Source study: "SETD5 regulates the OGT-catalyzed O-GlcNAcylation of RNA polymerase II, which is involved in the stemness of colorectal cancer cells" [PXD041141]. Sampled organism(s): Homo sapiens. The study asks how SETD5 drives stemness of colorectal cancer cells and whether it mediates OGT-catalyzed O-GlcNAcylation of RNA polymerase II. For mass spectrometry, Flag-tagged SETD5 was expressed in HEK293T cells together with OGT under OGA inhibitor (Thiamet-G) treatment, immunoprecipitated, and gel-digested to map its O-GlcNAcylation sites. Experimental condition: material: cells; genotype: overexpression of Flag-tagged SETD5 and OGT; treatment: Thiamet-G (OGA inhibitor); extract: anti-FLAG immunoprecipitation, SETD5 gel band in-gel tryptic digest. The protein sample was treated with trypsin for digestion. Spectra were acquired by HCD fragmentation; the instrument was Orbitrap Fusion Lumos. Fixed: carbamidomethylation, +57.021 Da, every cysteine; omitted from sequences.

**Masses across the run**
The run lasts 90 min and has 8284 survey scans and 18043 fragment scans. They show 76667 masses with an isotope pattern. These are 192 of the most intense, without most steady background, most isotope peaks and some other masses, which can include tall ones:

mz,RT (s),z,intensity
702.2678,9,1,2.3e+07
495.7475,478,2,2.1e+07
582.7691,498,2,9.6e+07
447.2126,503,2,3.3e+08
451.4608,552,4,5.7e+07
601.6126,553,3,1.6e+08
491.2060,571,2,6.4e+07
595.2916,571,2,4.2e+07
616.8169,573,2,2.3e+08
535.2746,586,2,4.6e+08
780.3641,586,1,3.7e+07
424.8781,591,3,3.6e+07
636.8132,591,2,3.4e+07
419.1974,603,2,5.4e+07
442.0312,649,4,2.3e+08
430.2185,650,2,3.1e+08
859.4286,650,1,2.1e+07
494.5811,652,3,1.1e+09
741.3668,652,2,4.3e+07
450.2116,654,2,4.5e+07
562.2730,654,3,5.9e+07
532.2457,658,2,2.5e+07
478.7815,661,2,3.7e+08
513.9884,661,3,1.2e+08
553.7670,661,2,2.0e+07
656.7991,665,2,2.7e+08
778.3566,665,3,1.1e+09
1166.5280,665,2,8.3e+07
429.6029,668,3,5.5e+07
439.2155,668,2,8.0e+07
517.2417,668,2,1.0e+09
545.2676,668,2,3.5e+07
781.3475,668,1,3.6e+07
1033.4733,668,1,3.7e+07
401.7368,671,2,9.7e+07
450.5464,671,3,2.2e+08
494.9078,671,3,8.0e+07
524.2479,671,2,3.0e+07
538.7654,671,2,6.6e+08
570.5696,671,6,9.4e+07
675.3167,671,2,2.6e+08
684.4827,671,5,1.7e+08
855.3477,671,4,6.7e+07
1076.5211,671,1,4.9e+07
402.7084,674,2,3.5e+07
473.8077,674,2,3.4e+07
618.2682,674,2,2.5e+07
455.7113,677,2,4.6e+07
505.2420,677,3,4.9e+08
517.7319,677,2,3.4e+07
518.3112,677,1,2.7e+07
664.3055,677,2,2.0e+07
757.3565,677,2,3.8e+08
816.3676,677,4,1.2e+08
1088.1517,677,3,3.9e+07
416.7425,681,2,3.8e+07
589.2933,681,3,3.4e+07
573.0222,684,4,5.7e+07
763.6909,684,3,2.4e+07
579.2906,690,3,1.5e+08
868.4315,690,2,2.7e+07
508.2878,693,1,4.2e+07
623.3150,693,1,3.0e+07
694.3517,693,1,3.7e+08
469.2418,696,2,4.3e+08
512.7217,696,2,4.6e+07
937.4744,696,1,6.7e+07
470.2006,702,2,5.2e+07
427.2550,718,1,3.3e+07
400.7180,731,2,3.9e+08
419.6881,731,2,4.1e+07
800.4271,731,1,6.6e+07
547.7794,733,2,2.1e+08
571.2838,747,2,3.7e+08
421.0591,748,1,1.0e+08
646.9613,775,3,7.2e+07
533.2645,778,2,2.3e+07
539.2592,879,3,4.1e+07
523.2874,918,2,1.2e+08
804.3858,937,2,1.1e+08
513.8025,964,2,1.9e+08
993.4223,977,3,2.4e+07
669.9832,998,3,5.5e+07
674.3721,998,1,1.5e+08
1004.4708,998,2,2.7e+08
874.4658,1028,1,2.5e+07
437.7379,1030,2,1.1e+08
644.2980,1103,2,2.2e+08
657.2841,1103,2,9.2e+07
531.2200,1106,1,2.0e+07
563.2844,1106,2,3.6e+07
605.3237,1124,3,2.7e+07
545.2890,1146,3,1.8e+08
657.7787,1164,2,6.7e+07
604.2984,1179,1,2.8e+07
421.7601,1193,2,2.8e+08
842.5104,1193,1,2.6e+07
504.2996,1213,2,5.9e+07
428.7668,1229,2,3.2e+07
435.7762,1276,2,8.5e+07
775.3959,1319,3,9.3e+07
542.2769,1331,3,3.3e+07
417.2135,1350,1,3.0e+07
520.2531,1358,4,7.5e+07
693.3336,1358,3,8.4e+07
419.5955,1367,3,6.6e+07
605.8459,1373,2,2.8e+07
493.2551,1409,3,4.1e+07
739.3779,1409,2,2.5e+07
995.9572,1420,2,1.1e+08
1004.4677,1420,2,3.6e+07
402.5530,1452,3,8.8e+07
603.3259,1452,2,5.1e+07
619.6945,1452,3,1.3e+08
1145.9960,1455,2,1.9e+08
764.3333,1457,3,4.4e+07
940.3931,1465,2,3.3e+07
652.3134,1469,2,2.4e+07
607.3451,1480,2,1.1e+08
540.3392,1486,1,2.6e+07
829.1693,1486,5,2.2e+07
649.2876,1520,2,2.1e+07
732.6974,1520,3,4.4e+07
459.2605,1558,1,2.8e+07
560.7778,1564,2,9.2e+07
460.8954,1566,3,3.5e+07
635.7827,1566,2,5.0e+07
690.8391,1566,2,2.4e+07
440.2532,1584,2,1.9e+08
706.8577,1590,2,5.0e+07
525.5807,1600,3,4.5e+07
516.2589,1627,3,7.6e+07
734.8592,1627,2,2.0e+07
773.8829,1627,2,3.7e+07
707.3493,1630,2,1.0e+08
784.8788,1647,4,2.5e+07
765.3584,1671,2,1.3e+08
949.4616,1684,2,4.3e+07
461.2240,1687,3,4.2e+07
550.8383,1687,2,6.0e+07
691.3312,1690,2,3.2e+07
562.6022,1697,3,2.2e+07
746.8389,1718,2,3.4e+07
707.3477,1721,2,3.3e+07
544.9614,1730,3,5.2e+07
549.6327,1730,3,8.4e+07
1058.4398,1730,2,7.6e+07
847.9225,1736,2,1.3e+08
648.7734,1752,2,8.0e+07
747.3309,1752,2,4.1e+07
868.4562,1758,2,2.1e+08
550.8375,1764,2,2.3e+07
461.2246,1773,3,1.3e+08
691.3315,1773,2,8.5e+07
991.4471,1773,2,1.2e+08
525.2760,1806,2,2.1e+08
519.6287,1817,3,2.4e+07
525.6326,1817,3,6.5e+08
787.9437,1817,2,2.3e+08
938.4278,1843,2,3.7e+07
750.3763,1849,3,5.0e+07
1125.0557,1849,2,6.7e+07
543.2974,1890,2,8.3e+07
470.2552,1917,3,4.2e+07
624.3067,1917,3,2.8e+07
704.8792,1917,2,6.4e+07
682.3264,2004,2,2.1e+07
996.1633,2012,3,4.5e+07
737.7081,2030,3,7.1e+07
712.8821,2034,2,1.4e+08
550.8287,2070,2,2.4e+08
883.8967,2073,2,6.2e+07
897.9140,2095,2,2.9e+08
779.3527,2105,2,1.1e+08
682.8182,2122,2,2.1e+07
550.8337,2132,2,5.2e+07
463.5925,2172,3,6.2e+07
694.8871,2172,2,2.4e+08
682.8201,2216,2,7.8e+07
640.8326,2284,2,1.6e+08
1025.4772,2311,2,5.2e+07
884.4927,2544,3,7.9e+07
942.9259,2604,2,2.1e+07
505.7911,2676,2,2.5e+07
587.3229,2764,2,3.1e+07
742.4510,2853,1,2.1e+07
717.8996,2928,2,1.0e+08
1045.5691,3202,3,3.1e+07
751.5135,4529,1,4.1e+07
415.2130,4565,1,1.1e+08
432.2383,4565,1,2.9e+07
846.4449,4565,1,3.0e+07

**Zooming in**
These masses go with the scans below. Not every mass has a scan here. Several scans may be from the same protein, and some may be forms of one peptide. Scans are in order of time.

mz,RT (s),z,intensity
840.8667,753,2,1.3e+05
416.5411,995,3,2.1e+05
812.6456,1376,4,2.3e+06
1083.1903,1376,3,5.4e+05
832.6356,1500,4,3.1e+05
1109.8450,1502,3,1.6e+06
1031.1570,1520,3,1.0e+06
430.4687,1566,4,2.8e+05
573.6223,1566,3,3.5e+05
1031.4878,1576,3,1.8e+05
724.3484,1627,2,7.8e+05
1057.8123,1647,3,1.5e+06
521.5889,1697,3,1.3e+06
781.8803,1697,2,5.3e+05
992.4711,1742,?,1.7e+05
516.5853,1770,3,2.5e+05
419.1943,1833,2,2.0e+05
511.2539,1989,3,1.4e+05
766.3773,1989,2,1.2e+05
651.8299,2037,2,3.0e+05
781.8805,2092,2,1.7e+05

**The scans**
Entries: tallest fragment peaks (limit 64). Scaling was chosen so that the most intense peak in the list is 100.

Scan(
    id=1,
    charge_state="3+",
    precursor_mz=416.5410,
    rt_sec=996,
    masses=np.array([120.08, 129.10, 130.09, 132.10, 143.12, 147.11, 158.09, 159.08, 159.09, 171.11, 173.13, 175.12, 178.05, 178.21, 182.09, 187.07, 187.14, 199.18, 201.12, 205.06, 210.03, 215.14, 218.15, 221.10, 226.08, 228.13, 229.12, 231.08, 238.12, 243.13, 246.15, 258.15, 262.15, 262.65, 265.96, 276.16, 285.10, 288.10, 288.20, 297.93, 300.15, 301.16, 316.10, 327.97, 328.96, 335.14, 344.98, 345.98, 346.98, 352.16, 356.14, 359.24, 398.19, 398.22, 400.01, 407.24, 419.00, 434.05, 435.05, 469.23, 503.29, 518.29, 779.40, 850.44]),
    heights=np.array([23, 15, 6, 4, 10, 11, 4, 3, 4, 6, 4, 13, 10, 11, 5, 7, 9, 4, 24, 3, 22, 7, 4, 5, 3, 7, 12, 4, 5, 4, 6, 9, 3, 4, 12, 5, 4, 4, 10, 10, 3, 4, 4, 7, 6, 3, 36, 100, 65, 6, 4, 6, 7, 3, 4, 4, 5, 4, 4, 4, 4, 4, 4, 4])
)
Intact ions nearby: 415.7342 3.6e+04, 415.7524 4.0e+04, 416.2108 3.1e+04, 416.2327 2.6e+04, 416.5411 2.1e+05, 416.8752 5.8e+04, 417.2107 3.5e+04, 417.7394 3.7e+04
Call: IM[+15.9949]HAFENLEK
Assignment confidence: 50%
Next best: IMH[+15.9949]AFENLEK (10%); anything else (40%)
Labelled peaks, taking the likeliest candidate: y1 147.11, y2 276.16, y4 503.29, y6 779.40, y7 850.44, b3 398.19, b4 469.23, y1-H2O 129.10, y1-NH3 130.09, y2-H2O 258.15, imm F 120.08

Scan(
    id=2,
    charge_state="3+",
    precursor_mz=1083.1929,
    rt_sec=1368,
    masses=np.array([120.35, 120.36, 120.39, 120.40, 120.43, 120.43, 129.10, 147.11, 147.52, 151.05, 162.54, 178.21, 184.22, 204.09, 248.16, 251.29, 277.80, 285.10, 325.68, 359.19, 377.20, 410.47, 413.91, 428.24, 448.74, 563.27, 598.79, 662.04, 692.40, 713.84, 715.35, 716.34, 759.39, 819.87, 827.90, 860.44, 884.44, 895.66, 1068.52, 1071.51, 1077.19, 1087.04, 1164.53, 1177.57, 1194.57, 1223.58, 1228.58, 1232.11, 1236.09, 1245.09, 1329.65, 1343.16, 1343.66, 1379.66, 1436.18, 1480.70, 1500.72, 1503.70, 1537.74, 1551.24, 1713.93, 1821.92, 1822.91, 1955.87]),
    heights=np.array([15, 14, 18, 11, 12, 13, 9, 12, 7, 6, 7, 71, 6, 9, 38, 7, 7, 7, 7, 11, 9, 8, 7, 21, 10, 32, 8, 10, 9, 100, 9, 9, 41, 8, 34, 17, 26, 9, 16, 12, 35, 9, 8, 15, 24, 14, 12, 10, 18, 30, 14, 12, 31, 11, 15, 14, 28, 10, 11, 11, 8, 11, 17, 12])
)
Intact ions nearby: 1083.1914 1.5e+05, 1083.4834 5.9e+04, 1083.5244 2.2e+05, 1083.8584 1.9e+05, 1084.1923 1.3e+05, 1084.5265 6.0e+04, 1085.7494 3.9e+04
Call: RRDQPLEQSNSDVEITTTTSETPVGEETK
Assignment confidence: 90%
Labelled peaks: y1 147.11, y2 248.16, y3 377.20, y5 563.27, y7 759.39, y8 860.44, y11 1177.57, y13 1379.66, y14 1480.70, y17 1821.92, b3 428.24, b12++ 713.84, b14++ 827.90, b15++ 884.44, b21++ 1194.57, b22++ 1245.09, b24++ 1343.16, b26++ 1436.18, b27++ 1500.72, b28++ 1551.24, y1-H2O 129.10, y3-H2O 359.19, y28-NH3++ 1537.74, b22-H2O++ 1236.09, parent-H2O+++ 1077.19, b24++ isotope 1343.66

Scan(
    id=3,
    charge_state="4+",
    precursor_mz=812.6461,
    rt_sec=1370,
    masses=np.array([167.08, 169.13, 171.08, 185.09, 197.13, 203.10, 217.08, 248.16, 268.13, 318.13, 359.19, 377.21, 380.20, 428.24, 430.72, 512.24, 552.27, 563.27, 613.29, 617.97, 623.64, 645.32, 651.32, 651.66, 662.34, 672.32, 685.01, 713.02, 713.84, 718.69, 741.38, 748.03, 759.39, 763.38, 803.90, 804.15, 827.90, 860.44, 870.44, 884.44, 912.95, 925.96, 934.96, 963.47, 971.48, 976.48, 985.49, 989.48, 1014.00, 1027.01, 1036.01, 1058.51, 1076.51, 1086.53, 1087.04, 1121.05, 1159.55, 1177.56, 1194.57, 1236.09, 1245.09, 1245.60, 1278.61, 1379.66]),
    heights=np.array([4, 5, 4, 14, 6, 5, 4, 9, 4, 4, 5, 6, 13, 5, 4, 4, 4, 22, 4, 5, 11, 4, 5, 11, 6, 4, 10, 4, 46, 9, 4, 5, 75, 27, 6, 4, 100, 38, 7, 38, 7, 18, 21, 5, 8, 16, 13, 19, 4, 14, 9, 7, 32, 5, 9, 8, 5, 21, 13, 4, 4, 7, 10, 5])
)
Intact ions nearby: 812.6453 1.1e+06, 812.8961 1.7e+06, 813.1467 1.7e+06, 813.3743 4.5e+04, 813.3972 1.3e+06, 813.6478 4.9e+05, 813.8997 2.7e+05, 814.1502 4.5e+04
The same neutral mass as scan 2, in a different charge state and at about the same time. The peaks in common include scan 2's b22++, y2, y3, y5, y7, y8, y11 and y13.
Call: RRDQPLEQSNSDVEITTTTSETPVGEETK
Assignment confidence: 99%
Labelled peaks: y2 248.16, y3 377.21, y5 563.27, y6 662.34, y7 759.39, y7++ 380.20, y8 860.44, y8++ 430.72, y9 989.48, y10 1076.51, y11 1177.56, y12 1278.61, y13 1379.66, b3 428.24, b12++ 713.84, b13++ 763.38, b14++ 827.90, b14+++ 552.27, b15++ 884.44, b16++ 934.96, b16+++ 623.64, b17++ 985.49, b18++ 1036.01, b19++ 1086.53, b21++ 1194.57, b22++ 1245.09, y3-H2O 359.19, y7-H2O 741.38, y9-H2O 971.48, y10-H2O 1058.51, y11-H2O 1159.55, b16-H2O++ 925.96, b17-H2O++ 976.48, b18-H2O++ 1027.01, b20-H2O++ 1121.05, b22-H2O++ 1236.09, internal PV-CO 169.13, internal TT-H2O 185.09, internal PV 197.13, internal TT 203.10, internal SE 217.08, internal TSE 318.13, internal PVGEE 512.24, internal PVGEET 613.29, b19++ isotope 1087.04, b22++ isotope 1245.60

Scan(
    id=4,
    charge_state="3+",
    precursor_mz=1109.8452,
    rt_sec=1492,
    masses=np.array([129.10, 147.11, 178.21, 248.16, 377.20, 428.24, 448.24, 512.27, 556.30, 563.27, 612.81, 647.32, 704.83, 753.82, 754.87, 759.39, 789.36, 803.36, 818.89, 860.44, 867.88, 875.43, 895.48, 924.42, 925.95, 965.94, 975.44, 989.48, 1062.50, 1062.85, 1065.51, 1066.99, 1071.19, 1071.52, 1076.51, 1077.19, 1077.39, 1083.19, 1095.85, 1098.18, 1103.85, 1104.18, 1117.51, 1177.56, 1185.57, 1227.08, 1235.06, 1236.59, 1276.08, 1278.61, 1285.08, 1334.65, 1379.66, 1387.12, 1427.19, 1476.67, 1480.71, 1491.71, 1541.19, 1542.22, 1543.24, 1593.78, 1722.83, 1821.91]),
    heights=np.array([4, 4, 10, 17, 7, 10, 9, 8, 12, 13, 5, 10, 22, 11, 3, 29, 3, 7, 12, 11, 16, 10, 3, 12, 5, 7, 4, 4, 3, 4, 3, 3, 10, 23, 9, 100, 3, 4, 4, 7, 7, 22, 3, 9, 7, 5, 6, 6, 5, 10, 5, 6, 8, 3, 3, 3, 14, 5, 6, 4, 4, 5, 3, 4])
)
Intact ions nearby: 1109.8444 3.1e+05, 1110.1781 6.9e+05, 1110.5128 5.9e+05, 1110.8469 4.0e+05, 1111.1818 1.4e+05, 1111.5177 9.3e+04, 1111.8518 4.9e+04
Relative to scan 2, this peptide measures about 79.96 Da heavier. Shared peaks include that scan's y3, y5, y7, y8, y11, y13, y14 and y17. Moved by the same mass, divided by the ion's charge: scan 2's b12++ to 753.82, b14++ to 867.88, b15++ to 924.42, b22++ to 1285.08.
Call: RRDQPLEQSNS[+79.9663]DVEITTTTSETPVGEETK
Assignment confidence: 90%
Next best: RRDQPLEQS[+79.9663]NSDVEITTTTSETPVGEETK (10%)
Labelled peaks, taking the likeliest candidate: y1 147.11, y2 248.16, y3 377.20, y5 563.27, y7 759.39, y8 860.44, y9 989.48, y10 1076.51, y11 1177.56, y12 1278.61, y13 1379.66, y14 1480.71, y15 1593.78, y16 1722.83, y17 1821.91, b3 428.24, b4 556.30, b7 895.48, b7++ 448.24, b8++ 512.27, b10++ 612.81, b12++ 753.82, b13++ 803.36, b14++ 867.88, b15++ 924.42, b22++ 1285.08, y1-H2O 129.10, b11-H3PO4++ 647.32, b12-H3PO4++ 704.83, b14-H3PO4++ 818.89, b15-H3PO4++ 875.43, b16-H3PO4++ 925.95, b16-H2O++ 965.94, b18-H2O++ 1066.99, b19-H2O++ 1117.51, b21-H3PO4++ 1185.57, b22-H2O++ 1276.08, b26-H3PO4++ 1427.19, b27-H3PO4++ 1491.71, b28-H3PO4++ 1542.22, parent-H3PO4+++ 1077.19, parent-H2O+++ 1103.85, parent-NH3+++ 1104.18

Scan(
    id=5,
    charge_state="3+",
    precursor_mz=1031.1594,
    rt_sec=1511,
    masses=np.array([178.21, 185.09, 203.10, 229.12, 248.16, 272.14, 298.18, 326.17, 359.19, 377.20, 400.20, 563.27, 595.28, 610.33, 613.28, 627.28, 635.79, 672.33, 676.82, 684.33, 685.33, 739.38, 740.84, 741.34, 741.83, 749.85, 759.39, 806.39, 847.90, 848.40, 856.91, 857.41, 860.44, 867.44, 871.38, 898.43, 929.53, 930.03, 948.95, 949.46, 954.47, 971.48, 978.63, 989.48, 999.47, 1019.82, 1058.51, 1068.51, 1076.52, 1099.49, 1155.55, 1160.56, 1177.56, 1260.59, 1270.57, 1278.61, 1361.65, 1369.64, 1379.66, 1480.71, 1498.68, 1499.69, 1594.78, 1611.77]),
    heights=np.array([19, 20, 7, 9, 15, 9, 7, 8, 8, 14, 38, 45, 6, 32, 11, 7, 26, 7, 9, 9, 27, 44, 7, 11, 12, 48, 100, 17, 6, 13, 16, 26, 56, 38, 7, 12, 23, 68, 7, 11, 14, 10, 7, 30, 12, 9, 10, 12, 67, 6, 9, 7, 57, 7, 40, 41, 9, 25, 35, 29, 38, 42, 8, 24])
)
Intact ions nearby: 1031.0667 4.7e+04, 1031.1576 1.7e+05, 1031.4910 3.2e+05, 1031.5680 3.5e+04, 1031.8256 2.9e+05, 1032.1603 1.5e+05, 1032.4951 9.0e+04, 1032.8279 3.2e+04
Compared with scan 3, this peptide measures about 156.10 Da lighter. Shared peaks include that scan's y5, y7, y8, y9, y10, y11, y12 and y13. Shifted by that mass, divided by the ion's charge: scan 3's b3 to 272.14 (b2 here), b12++ to 635.79 (b11++ here), b13++ to 685.33 (b12++ here), b14++ to 749.85 (b13++ here), b15++ to 806.39 (b14++ here).
Call: RDQPLEQSNSDVEITTTTSETPVGEETK
Assignment confidence: 99%
Labelled peaks: y2 248.16, y3 377.20, y5 563.27, y7 759.39, y8 860.44, y9 989.48, y10 1076.52, y11 1177.56, y12 1278.61, y13 1379.66, y14 1480.71, b2 272.14, b3 400.20, b5 610.33, b6 739.38, b7 867.44, b8 954.47, b9 1068.51, b10 1155.55, b11 1270.57, b11++ 635.79, b12 1369.64, b12++ 685.33, b13 1498.68, b13++ 749.85, b14 1611.77, b14++ 806.39, b15++ 856.91, y3-H2O 359.19, y9-H2O 971.48, y10-H2O 1058.51, y12-H2O 1260.59, y13-H2O 1361.65, b11-NH3++ 627.28, b12-NH3++ 676.82, b13-NH3++ 741.34, b15-H2O++ 847.90, b15-NH3++ 848.40, b16-H2O++ 898.43, b17-H2O++ 948.95, b18-H2O++ 999.47, internal TT-H2O 185.09, internal TT 203.10, internal VE 229.12, internal TPV 298.18, internal PVGEET 613.28, b13-NH3++ isotope 741.83, b15++ isotope 857.41, b17-H2O++ isotope 949.46, b13 isotope 1499.69

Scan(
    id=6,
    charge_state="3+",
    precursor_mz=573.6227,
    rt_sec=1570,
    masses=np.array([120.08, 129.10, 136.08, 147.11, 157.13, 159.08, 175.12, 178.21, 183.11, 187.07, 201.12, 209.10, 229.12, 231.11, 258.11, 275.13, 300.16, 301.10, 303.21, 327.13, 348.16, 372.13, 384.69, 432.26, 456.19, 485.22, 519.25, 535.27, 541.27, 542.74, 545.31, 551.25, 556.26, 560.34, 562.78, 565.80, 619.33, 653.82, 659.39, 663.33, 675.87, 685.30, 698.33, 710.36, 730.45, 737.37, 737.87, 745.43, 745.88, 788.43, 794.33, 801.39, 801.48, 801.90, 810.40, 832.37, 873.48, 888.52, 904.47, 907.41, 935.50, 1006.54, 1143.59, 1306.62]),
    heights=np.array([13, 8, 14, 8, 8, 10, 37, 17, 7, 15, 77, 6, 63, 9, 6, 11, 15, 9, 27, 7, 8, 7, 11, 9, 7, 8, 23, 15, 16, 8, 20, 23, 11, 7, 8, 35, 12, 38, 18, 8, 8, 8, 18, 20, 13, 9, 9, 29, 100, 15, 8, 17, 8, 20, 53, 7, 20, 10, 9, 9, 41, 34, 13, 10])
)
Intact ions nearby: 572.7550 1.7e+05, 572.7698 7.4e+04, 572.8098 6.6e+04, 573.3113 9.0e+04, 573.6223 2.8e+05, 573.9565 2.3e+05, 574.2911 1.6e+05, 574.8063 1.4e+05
Call: VEAIM[+31.9898]HAFENLEKR
Assignment confidence: 90%
Labelled peaks: y1 175.12, y2 303.21, y3 432.26, y5 659.39, y6 788.43, y7 935.50, y8 1006.54, y9 1143.59, y10 1306.62, y10++ 653.82, y11++ 710.36, y12++ 745.88, y13++ 810.40, b2 229.12, b3 300.16, y12-NH3++ 737.37, y13-H2O++ 801.39, b6-H2O++ 348.16, a2 201.12, internal HA 209.10, internal M[+31.9898]H 301.10, internal M[+31.9898]HA 372.13, internal AIM[+31.9898]H 485.22, imm F 120.08, y12-NH3++ isotope 737.87, y13-H2O++ isotope 801.90

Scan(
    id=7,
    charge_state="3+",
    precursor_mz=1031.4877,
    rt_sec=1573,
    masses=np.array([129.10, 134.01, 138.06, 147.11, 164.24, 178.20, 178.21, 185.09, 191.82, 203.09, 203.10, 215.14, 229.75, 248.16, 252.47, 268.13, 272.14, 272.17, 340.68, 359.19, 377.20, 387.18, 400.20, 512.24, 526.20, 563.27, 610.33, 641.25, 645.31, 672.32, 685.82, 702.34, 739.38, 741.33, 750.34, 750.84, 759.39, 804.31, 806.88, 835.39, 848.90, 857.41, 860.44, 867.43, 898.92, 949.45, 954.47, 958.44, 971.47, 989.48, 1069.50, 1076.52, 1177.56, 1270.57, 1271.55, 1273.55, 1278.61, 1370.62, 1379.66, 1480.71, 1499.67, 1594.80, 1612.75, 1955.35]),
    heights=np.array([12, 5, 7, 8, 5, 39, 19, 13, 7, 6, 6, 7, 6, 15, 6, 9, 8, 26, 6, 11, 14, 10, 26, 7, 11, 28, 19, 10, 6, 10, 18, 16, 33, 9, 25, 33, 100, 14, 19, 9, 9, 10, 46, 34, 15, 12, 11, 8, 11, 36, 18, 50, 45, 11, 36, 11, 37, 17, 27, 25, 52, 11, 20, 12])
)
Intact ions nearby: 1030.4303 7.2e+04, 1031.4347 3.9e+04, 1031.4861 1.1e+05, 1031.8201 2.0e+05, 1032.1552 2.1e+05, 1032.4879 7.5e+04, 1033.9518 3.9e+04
Relative to scan 5, this peptide measures about 0.98 Da heavier. The peaks in common include that scan's y7, y8, y9, y10, y11, y12, y13 and y14. Shifted by that mass, divided by the ion's charge: scan 5's b9 to 1069.50, b11 to 1271.55, b12 to 1370.62, b12++ to 685.82, b13 to 1499.67.
Call: RDQPLEQSN[+0.9840]SDVEITTTTSETPVGEETK
Assignment confidence: 99%
Labelled peaks: y1 147.11, y2 248.16, y3 377.20, y5 563.27, y7 759.39, y8 860.44, y9 989.48, y10 1076.52, y11 1177.56, y12 1278.61, y13 1379.66, y14 1480.71, b2 272.14, b3 400.20, b5 610.33, b6 739.38, b7 867.43, b8 954.47, b9 1069.50, b11 1271.55, b12 1370.62, b12++ 685.82, b13 1499.67, b13++ 750.34, b14 1612.75, b14++ 806.88, b15++ 857.41, y1-H2O 129.10, y3-H2O 359.19, y6-NH3 645.31, y9-H2O 971.47, b13-H2O++ 741.33, b15-NH3++ 848.90, b16-H2O++ 898.92, b17-H2O++ 949.45, internal TT-H2O 185.09, internal TT 203.10, internal IT 215.14, internal PVGEE 512.24, b13++ isotope 750.84

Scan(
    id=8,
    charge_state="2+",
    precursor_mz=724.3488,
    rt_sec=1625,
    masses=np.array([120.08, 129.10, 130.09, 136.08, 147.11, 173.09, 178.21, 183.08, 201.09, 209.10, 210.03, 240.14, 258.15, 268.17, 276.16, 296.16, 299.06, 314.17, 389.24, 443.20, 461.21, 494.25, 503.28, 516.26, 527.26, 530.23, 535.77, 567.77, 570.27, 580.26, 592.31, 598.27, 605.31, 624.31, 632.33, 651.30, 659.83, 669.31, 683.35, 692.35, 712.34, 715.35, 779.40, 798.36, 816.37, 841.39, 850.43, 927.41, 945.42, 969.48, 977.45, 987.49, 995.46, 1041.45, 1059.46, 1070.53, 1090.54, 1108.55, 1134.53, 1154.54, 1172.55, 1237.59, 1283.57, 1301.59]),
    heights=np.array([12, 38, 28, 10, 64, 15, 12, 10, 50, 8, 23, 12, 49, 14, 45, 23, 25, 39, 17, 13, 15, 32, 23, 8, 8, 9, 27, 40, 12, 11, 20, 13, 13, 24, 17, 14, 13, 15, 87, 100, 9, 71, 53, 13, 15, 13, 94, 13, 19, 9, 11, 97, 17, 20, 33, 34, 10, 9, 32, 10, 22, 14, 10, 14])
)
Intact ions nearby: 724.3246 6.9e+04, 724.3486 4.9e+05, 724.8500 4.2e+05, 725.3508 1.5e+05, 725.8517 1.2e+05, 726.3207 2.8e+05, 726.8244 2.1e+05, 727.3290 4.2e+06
Call: EAIM[+15.9949]HAFENLEK
Assignment confidence: 99%
Labelled peaks: y1 147.11, y2 276.16, y3 389.24, y4 503.28, y5 632.33, y6 779.40, y7 850.43, y8 987.49, y8++ 494.25, y9 1134.53, y9++ 567.77, y10++ 624.31, y11++ 659.83, b2 201.09, b3 314.17, b4 461.21, b5 598.27, b6 669.31, b7 816.37, b8 945.42, b9 1059.46, b9++ 530.23, b10 1172.55, b11 1301.59, b11++ 651.30, y1-H2O 129.10, y1-NH3 130.09, y2-H2O 258.15, y8-H2O 969.48, y9-CH4SO 1070.53, y9-CH4SO++ 535.77, y10-CH4SO++ 592.31, b2-H2O 183.08, b3-H2O 296.16, b4-H2O 443.20, b5-H2O 580.26, b6-CH4SO 605.31, b7-H2O 798.36, b8-H2O 927.41, b9-CH4SO 995.46, b9-H2O 1041.45, b10-CH4SO 1108.55, b10-H2O 1154.54, b11-CH4SO 1237.59, b11-H2O 1283.57, a2 173.09, a5 570.27, parent-CH4SO++ 692.35, parent-H2O++ 715.35, internal HA 209.10, imm F 120.08

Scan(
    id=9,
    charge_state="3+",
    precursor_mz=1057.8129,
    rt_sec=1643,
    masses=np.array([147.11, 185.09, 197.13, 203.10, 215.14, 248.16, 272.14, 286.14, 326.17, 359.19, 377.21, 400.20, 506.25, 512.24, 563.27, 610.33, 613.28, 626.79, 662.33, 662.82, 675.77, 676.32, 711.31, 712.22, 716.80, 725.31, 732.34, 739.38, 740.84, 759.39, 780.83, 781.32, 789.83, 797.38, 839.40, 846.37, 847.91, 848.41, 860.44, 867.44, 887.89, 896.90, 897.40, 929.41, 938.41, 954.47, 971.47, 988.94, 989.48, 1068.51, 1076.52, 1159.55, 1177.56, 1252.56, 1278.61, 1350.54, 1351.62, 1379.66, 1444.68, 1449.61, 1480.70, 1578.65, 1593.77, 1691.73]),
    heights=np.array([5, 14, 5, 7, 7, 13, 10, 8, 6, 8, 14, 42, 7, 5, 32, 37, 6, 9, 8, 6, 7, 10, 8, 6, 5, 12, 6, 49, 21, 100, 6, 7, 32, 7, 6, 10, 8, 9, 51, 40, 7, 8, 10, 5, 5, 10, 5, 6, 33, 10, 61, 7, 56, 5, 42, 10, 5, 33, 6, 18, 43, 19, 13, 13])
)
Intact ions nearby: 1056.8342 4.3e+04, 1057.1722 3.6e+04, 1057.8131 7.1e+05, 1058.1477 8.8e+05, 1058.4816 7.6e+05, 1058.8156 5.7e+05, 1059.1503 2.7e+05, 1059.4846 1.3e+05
Relative to scan 5, the neutral mass is about 79.96 Da heavier. The peaks in common include that scan's y7, y8, y9, y10, y11, y12, y13 and y14. Moved by the same mass, divided by the ion's charge: that scan's b11 to 1350.54, b11++ to 675.77, b12 to 1449.61, b12++ to 725.31, b13 to 1578.65.
Call: RDQPLEQSNS[+79.9663]DVEITTTTSETPVGEETK
Assignment confidence: 98%
Labelled peaks: y1 147.11, y2 248.16, y3 377.21, y4 506.25, y5 563.27, y7 759.39, y8 860.44, y9 989.48, y10 1076.52, y11 1177.56, y12 1278.61, y13 1379.66, y14 1480.70, b2 272.14, b3 400.20, b5 610.33, b6 739.38, b7 867.44, b8 954.47, b9 1068.51, b11 1350.54, b11++ 675.77, b12 1449.61, b12++ 725.31, b13 1578.65, b13++ 789.83, b14 1691.73, b14++ 846.37, b15++ 896.90, y3-H2O 359.19, y9-H2O 971.47, y11-H2O 1159.55, y14-NH3++ 732.34, b11-H3PO4 1252.56, b11-H3PO4++ 626.79, b12-H3PO4 1351.62, b12-H3PO4++ 676.32, b12-NH3++ 716.80, b13-H2O++ 780.83, b13-NH3++ 781.32, b15-H3PO4++ 847.91, b15-H2O++ 887.89, b16-H2O++ 938.41, b17-H2O++ 988.94, internal TT-H2O 185.09, internal PV 197.13, internal TT 203.10, internal IT 215.14, internal VGE 286.14, internal PVGEE 512.24, internal PVGEET 613.28, b15-H3PO4++ isotope 848.41, b15++ isotope 897.40

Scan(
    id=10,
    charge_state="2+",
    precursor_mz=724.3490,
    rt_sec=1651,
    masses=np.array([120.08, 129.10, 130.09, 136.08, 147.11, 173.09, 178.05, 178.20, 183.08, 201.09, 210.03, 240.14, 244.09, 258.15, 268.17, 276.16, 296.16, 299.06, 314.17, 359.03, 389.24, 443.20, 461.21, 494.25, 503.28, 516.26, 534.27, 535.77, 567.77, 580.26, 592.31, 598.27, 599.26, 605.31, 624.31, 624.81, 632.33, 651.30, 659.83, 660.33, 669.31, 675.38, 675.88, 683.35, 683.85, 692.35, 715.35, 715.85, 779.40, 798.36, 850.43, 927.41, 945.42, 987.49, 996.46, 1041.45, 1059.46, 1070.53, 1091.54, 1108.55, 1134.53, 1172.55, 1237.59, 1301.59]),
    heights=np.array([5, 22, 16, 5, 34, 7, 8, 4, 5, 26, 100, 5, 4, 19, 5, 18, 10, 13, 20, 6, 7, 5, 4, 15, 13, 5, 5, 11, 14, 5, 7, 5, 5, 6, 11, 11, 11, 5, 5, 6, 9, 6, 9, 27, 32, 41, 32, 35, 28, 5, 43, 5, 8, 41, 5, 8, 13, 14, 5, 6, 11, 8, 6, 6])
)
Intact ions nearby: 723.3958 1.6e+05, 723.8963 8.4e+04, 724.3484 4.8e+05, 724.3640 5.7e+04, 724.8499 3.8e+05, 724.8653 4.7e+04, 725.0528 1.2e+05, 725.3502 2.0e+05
The same precursor as scan 8 and at about the same time. Recurring here: scan 8's y6, y7, y8, y8++, y9, y9++, y10++ and y11++.
Call: EAIM[+15.9949]HAFENLEK
Assignment confidence: 99%
Labelled peaks: y1 147.11, y2 276.16, y3 389.24, y4 503.28, y5 632.33, y6 779.40, y7 850.43, y8 987.49, y8++ 494.25, y9 1134.53, y9++ 567.77, y10++ 624.31, y11++ 659.83, b2 201.09, b3 314.17, b4 461.21, b5 598.27, b6 669.31, b8 945.42, b9 1059.46, b10 1172.55, b11 1301.59, b11++ 651.30, y1-H2O 129.10, y1-NH3 130.09, y2-H2O 258.15, y9-CH4SO 1070.53, y9-CH4SO++ 535.77, y10-CH4SO++ 592.31, b2-H2O 183.08, b3-H2O 296.16, b4-H2O 443.20, b5-CH4SO 534.27, b5-H2O 580.26, b6-CH4SO 605.31, b7-H2O 798.36, b8-H2O 927.41, b9-H2O 1041.45, b10-CH4SO 1108.55, b11-CH4SO 1237.59, a2 173.09, parent-CH4SO++ 692.35, parent-H2O++ 715.35, internal EN 244.09, imm F 120.08, y10++ isotope 624.81, y11++ isotope 660.33, parent-H2O++ isotope 715.85

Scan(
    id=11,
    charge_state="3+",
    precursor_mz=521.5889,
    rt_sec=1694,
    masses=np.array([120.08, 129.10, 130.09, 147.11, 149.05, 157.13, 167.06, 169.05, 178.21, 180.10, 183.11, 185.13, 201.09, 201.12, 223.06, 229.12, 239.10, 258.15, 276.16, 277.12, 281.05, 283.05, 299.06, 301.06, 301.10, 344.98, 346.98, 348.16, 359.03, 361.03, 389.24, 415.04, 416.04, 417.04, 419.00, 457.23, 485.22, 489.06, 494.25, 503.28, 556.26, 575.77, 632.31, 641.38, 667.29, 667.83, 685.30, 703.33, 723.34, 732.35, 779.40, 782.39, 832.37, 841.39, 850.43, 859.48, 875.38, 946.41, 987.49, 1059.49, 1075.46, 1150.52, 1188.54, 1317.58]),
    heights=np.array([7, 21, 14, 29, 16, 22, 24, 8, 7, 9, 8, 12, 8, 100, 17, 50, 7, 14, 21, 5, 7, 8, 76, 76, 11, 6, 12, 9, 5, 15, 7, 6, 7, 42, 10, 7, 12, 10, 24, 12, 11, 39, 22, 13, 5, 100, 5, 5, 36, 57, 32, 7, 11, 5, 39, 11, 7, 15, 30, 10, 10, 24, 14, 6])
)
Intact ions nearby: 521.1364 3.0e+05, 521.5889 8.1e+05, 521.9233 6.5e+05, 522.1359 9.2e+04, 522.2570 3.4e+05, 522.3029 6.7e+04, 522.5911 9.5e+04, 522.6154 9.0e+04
Against scan 6, the neutral mass is about 156.10 Da lighter. Recurring here: that scan's b2. Moved by the same mass: that scan's y2 to 147.11 (y1 here), y3 to 276.16 (y2 here), y5 to 503.28 (y4 here), y7 to 779.40 (y6 here), y8 to 850.43 (y7 here).
Call: VEAIM[+31.9898]HAFENLEK
Assignment confidence: 90%
Labelled peaks: y1 147.11, y2 276.16, y3 389.24, y4 503.28, y6 779.40, y7 850.43, y8 987.49, y8++ 494.25, y9 1150.52, y9++ 575.77, y11++ 667.83, y12++ 732.35, b2 229.12, y1-H2O 129.10, y1-NH3 130.09, y2-H2O 258.15, y12-H2O++ 723.34, b6-H2O++ 348.16, a2 201.12, internal AI-CO 157.13, internal AI 185.13, internal EA 201.09, internal IM[+31.9898] 277.12, internal M[+31.9898]H 301.10, internal AIM[+31.9898]H 485.22, imm F 120.08

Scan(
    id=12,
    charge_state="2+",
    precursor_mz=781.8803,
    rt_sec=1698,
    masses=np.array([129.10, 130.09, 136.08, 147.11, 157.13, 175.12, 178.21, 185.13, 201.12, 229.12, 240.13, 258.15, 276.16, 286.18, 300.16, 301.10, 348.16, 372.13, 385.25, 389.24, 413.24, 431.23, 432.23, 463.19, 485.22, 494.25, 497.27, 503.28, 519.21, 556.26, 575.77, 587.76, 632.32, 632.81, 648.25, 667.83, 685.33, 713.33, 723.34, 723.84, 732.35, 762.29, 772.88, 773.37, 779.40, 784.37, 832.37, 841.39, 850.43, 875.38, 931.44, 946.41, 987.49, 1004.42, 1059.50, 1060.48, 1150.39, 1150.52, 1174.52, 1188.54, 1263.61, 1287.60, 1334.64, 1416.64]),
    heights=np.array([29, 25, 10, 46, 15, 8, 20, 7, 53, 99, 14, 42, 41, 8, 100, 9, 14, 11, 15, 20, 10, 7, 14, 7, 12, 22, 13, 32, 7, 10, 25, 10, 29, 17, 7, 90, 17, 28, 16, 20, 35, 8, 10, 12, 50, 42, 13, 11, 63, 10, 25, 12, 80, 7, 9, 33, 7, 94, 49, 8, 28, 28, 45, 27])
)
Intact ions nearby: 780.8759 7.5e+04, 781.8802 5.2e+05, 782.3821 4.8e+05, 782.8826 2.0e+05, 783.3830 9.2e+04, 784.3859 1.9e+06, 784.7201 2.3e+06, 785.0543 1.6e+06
Same neutral mass as scan 11, at another charge and at about the same time. Shared peaks include that scan's y6, y7, y8, y8++, y9, y9++, y11++ and y12++.
Call: VEAIM[+31.9898]HAFENLEK
Assignment confidence: 90%
Labelled peaks: y1 147.11, y2 276.16, y3 389.24, y4 503.28, y6 779.40, y7 850.43, y8 987.49, y8++ 494.25, y9 1150.52, y9++ 575.77, y10 1263.61, y11 1334.64, y11++ 667.83, y12++ 732.35, b2 229.12, b3 300.16, b4 413.24, b6 713.33, b7 784.37, b8 931.44, b9 1060.48, b10 1174.52, b10++ 587.76, b11 1287.60, b12 1416.64, y1-H2O 129.10, y1-NH3 130.09, y2-H2O 258.15, y12-H2O++ 723.34, b6-H2O++ 348.16, a2 201.12, a4 385.25, a6 685.33, parent-H2O++ 772.88, parent-NH3++ 773.37, internal AI-CO 157.13, internal AI 185.13, internal M[+31.9898]H 301.10, internal M[+31.9898]HA 372.13, internal AIM[+31.9898]H 485.22, internal M[+31.9898]HAF 519.21, y12-H2O++ isotope 723.84

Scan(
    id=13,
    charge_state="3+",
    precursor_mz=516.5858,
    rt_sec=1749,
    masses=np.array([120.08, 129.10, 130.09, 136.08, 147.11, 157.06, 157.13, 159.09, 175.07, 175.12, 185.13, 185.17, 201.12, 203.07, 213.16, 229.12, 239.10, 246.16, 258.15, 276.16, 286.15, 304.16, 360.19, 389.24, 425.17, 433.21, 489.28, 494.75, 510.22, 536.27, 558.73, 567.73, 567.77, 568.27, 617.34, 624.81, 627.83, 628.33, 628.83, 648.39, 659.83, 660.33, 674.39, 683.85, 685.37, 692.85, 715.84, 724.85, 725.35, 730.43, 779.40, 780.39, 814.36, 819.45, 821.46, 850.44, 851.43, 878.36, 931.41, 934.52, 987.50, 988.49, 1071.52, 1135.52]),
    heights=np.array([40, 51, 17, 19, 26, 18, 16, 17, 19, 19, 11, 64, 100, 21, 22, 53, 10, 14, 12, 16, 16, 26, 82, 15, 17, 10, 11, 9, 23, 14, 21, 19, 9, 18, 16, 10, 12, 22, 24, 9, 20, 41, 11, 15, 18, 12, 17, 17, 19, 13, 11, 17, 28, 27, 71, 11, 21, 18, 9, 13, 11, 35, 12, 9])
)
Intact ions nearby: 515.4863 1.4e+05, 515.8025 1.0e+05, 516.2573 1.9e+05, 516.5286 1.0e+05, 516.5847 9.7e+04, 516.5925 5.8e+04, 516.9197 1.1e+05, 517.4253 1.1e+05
Compared with scan 10, the neutral mass is about 100.05 Da heavier. Shared peaks include that scan's y1, y2 and y3.
Call: VEAIM[+15.9949]HAFEN[+0.9840]LEK
Assignment confidence: 95%
Labelled peaks: y1 147.11, y2 276.16, y3 389.24, y6 780.39, y7 851.43, y8 988.49, y8++ 494.75, y9 1135.52, y9++ 568.27, y10++ 624.81, y11++ 660.33, y12++ 724.85, b2 229.12, y1-H2O 129.10, y1-NH3 130.09, y2-H2O 258.15, y9-CH4SO 1071.52, y9-CH4SO++ 536.27, y11-CH4SO++ 628.33, y12-CH4SO++ 692.85, y12-H2O++ 715.84, a2 201.12, imm F 120.08, y11-CH4SO++ isotope 628.83, y12++ isotope 725.35

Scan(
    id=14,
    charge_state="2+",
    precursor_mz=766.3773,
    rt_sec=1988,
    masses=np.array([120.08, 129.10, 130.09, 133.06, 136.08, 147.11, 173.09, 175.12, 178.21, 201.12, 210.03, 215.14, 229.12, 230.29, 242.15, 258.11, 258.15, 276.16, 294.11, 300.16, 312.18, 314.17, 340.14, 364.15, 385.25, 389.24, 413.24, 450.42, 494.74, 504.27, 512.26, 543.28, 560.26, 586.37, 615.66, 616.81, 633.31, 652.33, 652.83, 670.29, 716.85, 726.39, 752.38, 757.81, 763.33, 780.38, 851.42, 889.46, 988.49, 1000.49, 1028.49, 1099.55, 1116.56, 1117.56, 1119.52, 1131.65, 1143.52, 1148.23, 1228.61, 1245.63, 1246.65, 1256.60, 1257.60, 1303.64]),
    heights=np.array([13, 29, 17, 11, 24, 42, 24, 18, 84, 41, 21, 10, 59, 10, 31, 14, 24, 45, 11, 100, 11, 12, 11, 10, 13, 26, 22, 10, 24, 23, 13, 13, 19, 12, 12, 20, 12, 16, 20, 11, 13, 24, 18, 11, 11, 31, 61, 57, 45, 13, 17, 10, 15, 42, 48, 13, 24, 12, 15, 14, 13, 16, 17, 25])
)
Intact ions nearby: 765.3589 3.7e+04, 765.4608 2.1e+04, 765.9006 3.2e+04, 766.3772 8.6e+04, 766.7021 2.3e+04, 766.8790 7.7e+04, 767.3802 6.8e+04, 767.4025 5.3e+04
Relative to scan 13, the neutral mass is about 16.00 Da lighter. The peaks in common include scan 13's b2, y1, y2, y3, y6, y7 and y8++. Shifted by that mass, divided by the ion's charge: that scan's y9 to 1119.52, y9++ to 560.26, y10++ to 616.81, y11++ to 652.33, y12++ to 716.85.
Call: VEAIMHAFEN[+0.9840]LEK
Assignment confidence: 99%
Labelled peaks: y1 147.11, y2 276.16, y3 389.24, y4 504.27, y5 633.31, y6 780.38, y7 851.42, y8++ 494.74, y9 1119.52, y9++ 560.26, y10++ 616.81, y11 1303.64, y11++ 652.33, y12++ 716.85, b2 229.12, b3 300.16, b4 413.24, b7 752.38, b9 1028.49, b10 1143.52, b11 1256.60, y1-H2O 129.10, y1-NH3 130.09, y2-H2O 258.15, a2 201.12, a4 385.25, a9 1000.49, a11 1228.61, internal EAI 314.17, internal MHA 340.14, imm F 120.08, y11++ isotope 652.83, b11 isotope 1257.60

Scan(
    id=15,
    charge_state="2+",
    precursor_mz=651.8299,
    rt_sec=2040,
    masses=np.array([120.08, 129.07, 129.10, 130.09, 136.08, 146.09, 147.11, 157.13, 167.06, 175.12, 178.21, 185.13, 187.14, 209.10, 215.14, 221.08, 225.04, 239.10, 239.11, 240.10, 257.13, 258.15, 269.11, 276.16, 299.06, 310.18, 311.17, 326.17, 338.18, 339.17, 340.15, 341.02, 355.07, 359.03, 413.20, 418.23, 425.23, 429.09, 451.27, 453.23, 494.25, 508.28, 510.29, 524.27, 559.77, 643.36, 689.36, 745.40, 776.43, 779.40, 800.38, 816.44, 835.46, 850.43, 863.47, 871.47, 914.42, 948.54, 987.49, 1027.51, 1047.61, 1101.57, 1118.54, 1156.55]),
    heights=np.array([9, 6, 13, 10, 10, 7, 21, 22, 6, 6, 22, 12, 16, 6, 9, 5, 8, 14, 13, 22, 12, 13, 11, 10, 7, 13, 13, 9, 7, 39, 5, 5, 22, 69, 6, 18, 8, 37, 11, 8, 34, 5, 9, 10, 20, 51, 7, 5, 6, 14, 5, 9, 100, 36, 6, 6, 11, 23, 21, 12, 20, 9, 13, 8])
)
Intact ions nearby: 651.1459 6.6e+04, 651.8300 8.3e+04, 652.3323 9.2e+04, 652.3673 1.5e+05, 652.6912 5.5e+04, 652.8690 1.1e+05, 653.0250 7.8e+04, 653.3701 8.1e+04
Against scan 8, this peptide measures about 145.04 Da lighter. The peaks in common include that scan's y1, y2, y6, y7, y8 and y8++. Moved by the same mass: scan 8's b5 to 453.23 (b4 here), b6 to 524.27 (b5 here), b8 to 800.38 (b7 here), b9 to 914.42 (b8 here), b10 to 1027.51 (b9 here).
Call: AIMHAFENLEK
Assignment confidence: 99%
Labelled peaks: y1 147.11, y2 276.16, y6 779.40, y7 850.43, y8 987.49, y8++ 494.25, y9 1118.54, y9++ 559.77, b2 185.13, b4 453.23, b5 524.27, b7 800.38, b8 914.42, b9 1027.51, b10 1156.55, y1-H2O 129.10, y1-NH3 130.09, y2-H2O 258.15, a2 157.13, a4 425.23, internal MHA 340.15, imm F 120.08

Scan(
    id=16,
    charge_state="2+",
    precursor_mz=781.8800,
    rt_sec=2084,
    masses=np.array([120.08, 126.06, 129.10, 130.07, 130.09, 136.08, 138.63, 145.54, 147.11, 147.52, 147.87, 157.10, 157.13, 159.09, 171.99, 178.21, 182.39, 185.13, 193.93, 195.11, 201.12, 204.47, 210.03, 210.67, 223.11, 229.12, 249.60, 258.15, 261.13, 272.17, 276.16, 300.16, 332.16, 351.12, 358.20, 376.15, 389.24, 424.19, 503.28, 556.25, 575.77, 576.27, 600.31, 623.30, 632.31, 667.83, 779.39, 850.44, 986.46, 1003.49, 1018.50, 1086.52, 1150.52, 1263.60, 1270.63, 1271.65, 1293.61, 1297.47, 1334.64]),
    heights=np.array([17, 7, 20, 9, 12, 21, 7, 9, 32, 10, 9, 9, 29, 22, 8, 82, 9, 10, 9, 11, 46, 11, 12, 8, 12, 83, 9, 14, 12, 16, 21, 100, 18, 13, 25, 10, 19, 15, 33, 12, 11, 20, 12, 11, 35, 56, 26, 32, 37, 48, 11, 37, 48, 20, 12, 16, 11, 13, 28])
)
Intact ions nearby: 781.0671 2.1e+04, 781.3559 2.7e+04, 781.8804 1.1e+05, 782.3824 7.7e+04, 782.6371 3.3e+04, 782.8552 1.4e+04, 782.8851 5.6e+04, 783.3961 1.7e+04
Compared with scan 13, this peptide measures about 15.01 Da heavier. Shared peaks include that scan's b2, y1, y2 and y3. Moved by the same mass, divided by the ion's charge: scan 13's y8 to 1003.49, y9 to 1150.52, y9++ to 575.77, y10++ to 632.31, y11++ to 667.83.
Call: VEAIM[+15.9949]H[+15.9949]AFENLEK
Assignment confidence: 90%
Labelled peaks: y1 147.11, y2 276.16, y3 389.24, y4 503.28, y6 779.39, y7 850.44, y8 1003.49, y9 1150.52, y9++ 575.77, y10 1263.60, y10++ 632.31, y11 1334.64, y11++ 667.83, b2 229.12, b3 300.16, y1-H2O 129.10, y1-NH3 130.09, y2-H2O 258.15, y8-NH3 986.46, y9-CH4SO 1086.52, y10-CH4SO++ 600.31, y10-H2O++ 623.30, a2 201.12, internal AI-CO 157.13, internal AI 185.13, internal IM[+15.9949] 261.13, internal AIM[+15.9949] 332.16, imm F 120.08

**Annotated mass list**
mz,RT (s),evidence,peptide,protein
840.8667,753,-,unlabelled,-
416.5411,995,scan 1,IM[+15.9949]HAFENLEK (uncertain),"SETD5, if the peptide is right"
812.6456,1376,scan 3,RRDQPLEQSNSDVEITTTTSETPVGEETK,SETD5
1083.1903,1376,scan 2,RRDQPLEQSNSDVEITTTTSETPVGEETK,SETD5
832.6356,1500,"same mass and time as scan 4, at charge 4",RRDQPLEQSNS[+79.9663]DVEITTTTSETPVGEETK (site uncertain),SETD5
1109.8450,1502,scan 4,RRDQPLEQSNS[+79.9663]DVEITTTTSETPVGEETK (site uncertain),SETD5
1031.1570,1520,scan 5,RDQPLEQSNSDVEITTTTSETPVGEETK,SETD5
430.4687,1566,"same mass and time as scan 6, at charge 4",VEAIM[+31.9898]HAFENLEKR,SETD5
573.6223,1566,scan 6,VEAIM[+31.9898]HAFENLEKR,SETD5
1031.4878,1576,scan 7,RDQPLEQSN[+0.9840]SDVEITTTTSETPVGEETK,SETD5
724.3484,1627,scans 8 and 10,EAIM[+15.9949]HAFENLEK,SETD5
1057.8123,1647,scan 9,RDQPLEQSNS[+79.9663]DVEITTTTSETPVGEETK,SETD5
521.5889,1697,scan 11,VEAIM[+31.9898]HAFENLEK,SETD5
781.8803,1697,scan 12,VEAIM[+31.9898]HAFENLEK,SETD5
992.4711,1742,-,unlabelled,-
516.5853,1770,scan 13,VEAIM[+15.9949]HAFEN[+0.9840]LEK,SETD5
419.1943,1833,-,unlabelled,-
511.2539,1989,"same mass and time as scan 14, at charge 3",VEAIMHAFEN[+0.9840]LEK,SETD5
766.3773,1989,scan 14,VEAIMHAFEN[+0.9840]LEK,SETD5
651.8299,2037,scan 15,AIMHAFENLEK,SETD5
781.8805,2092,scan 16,VEAIM[+15.9949]H[+15.9949]AFENLEK,SETD5

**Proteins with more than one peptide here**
- Scans 2, 3, 4, 5, 6, 7, 8, 9, 10, 11, 12, 13, 14, 15 and 16: 6 peptides of Histone-lysine N-methyltransferase SETD5 (SETD5, Q9C0A6). These scans cover residues 515-528 and 531-559 of its 1442 residues. Scan 1 may belong here too.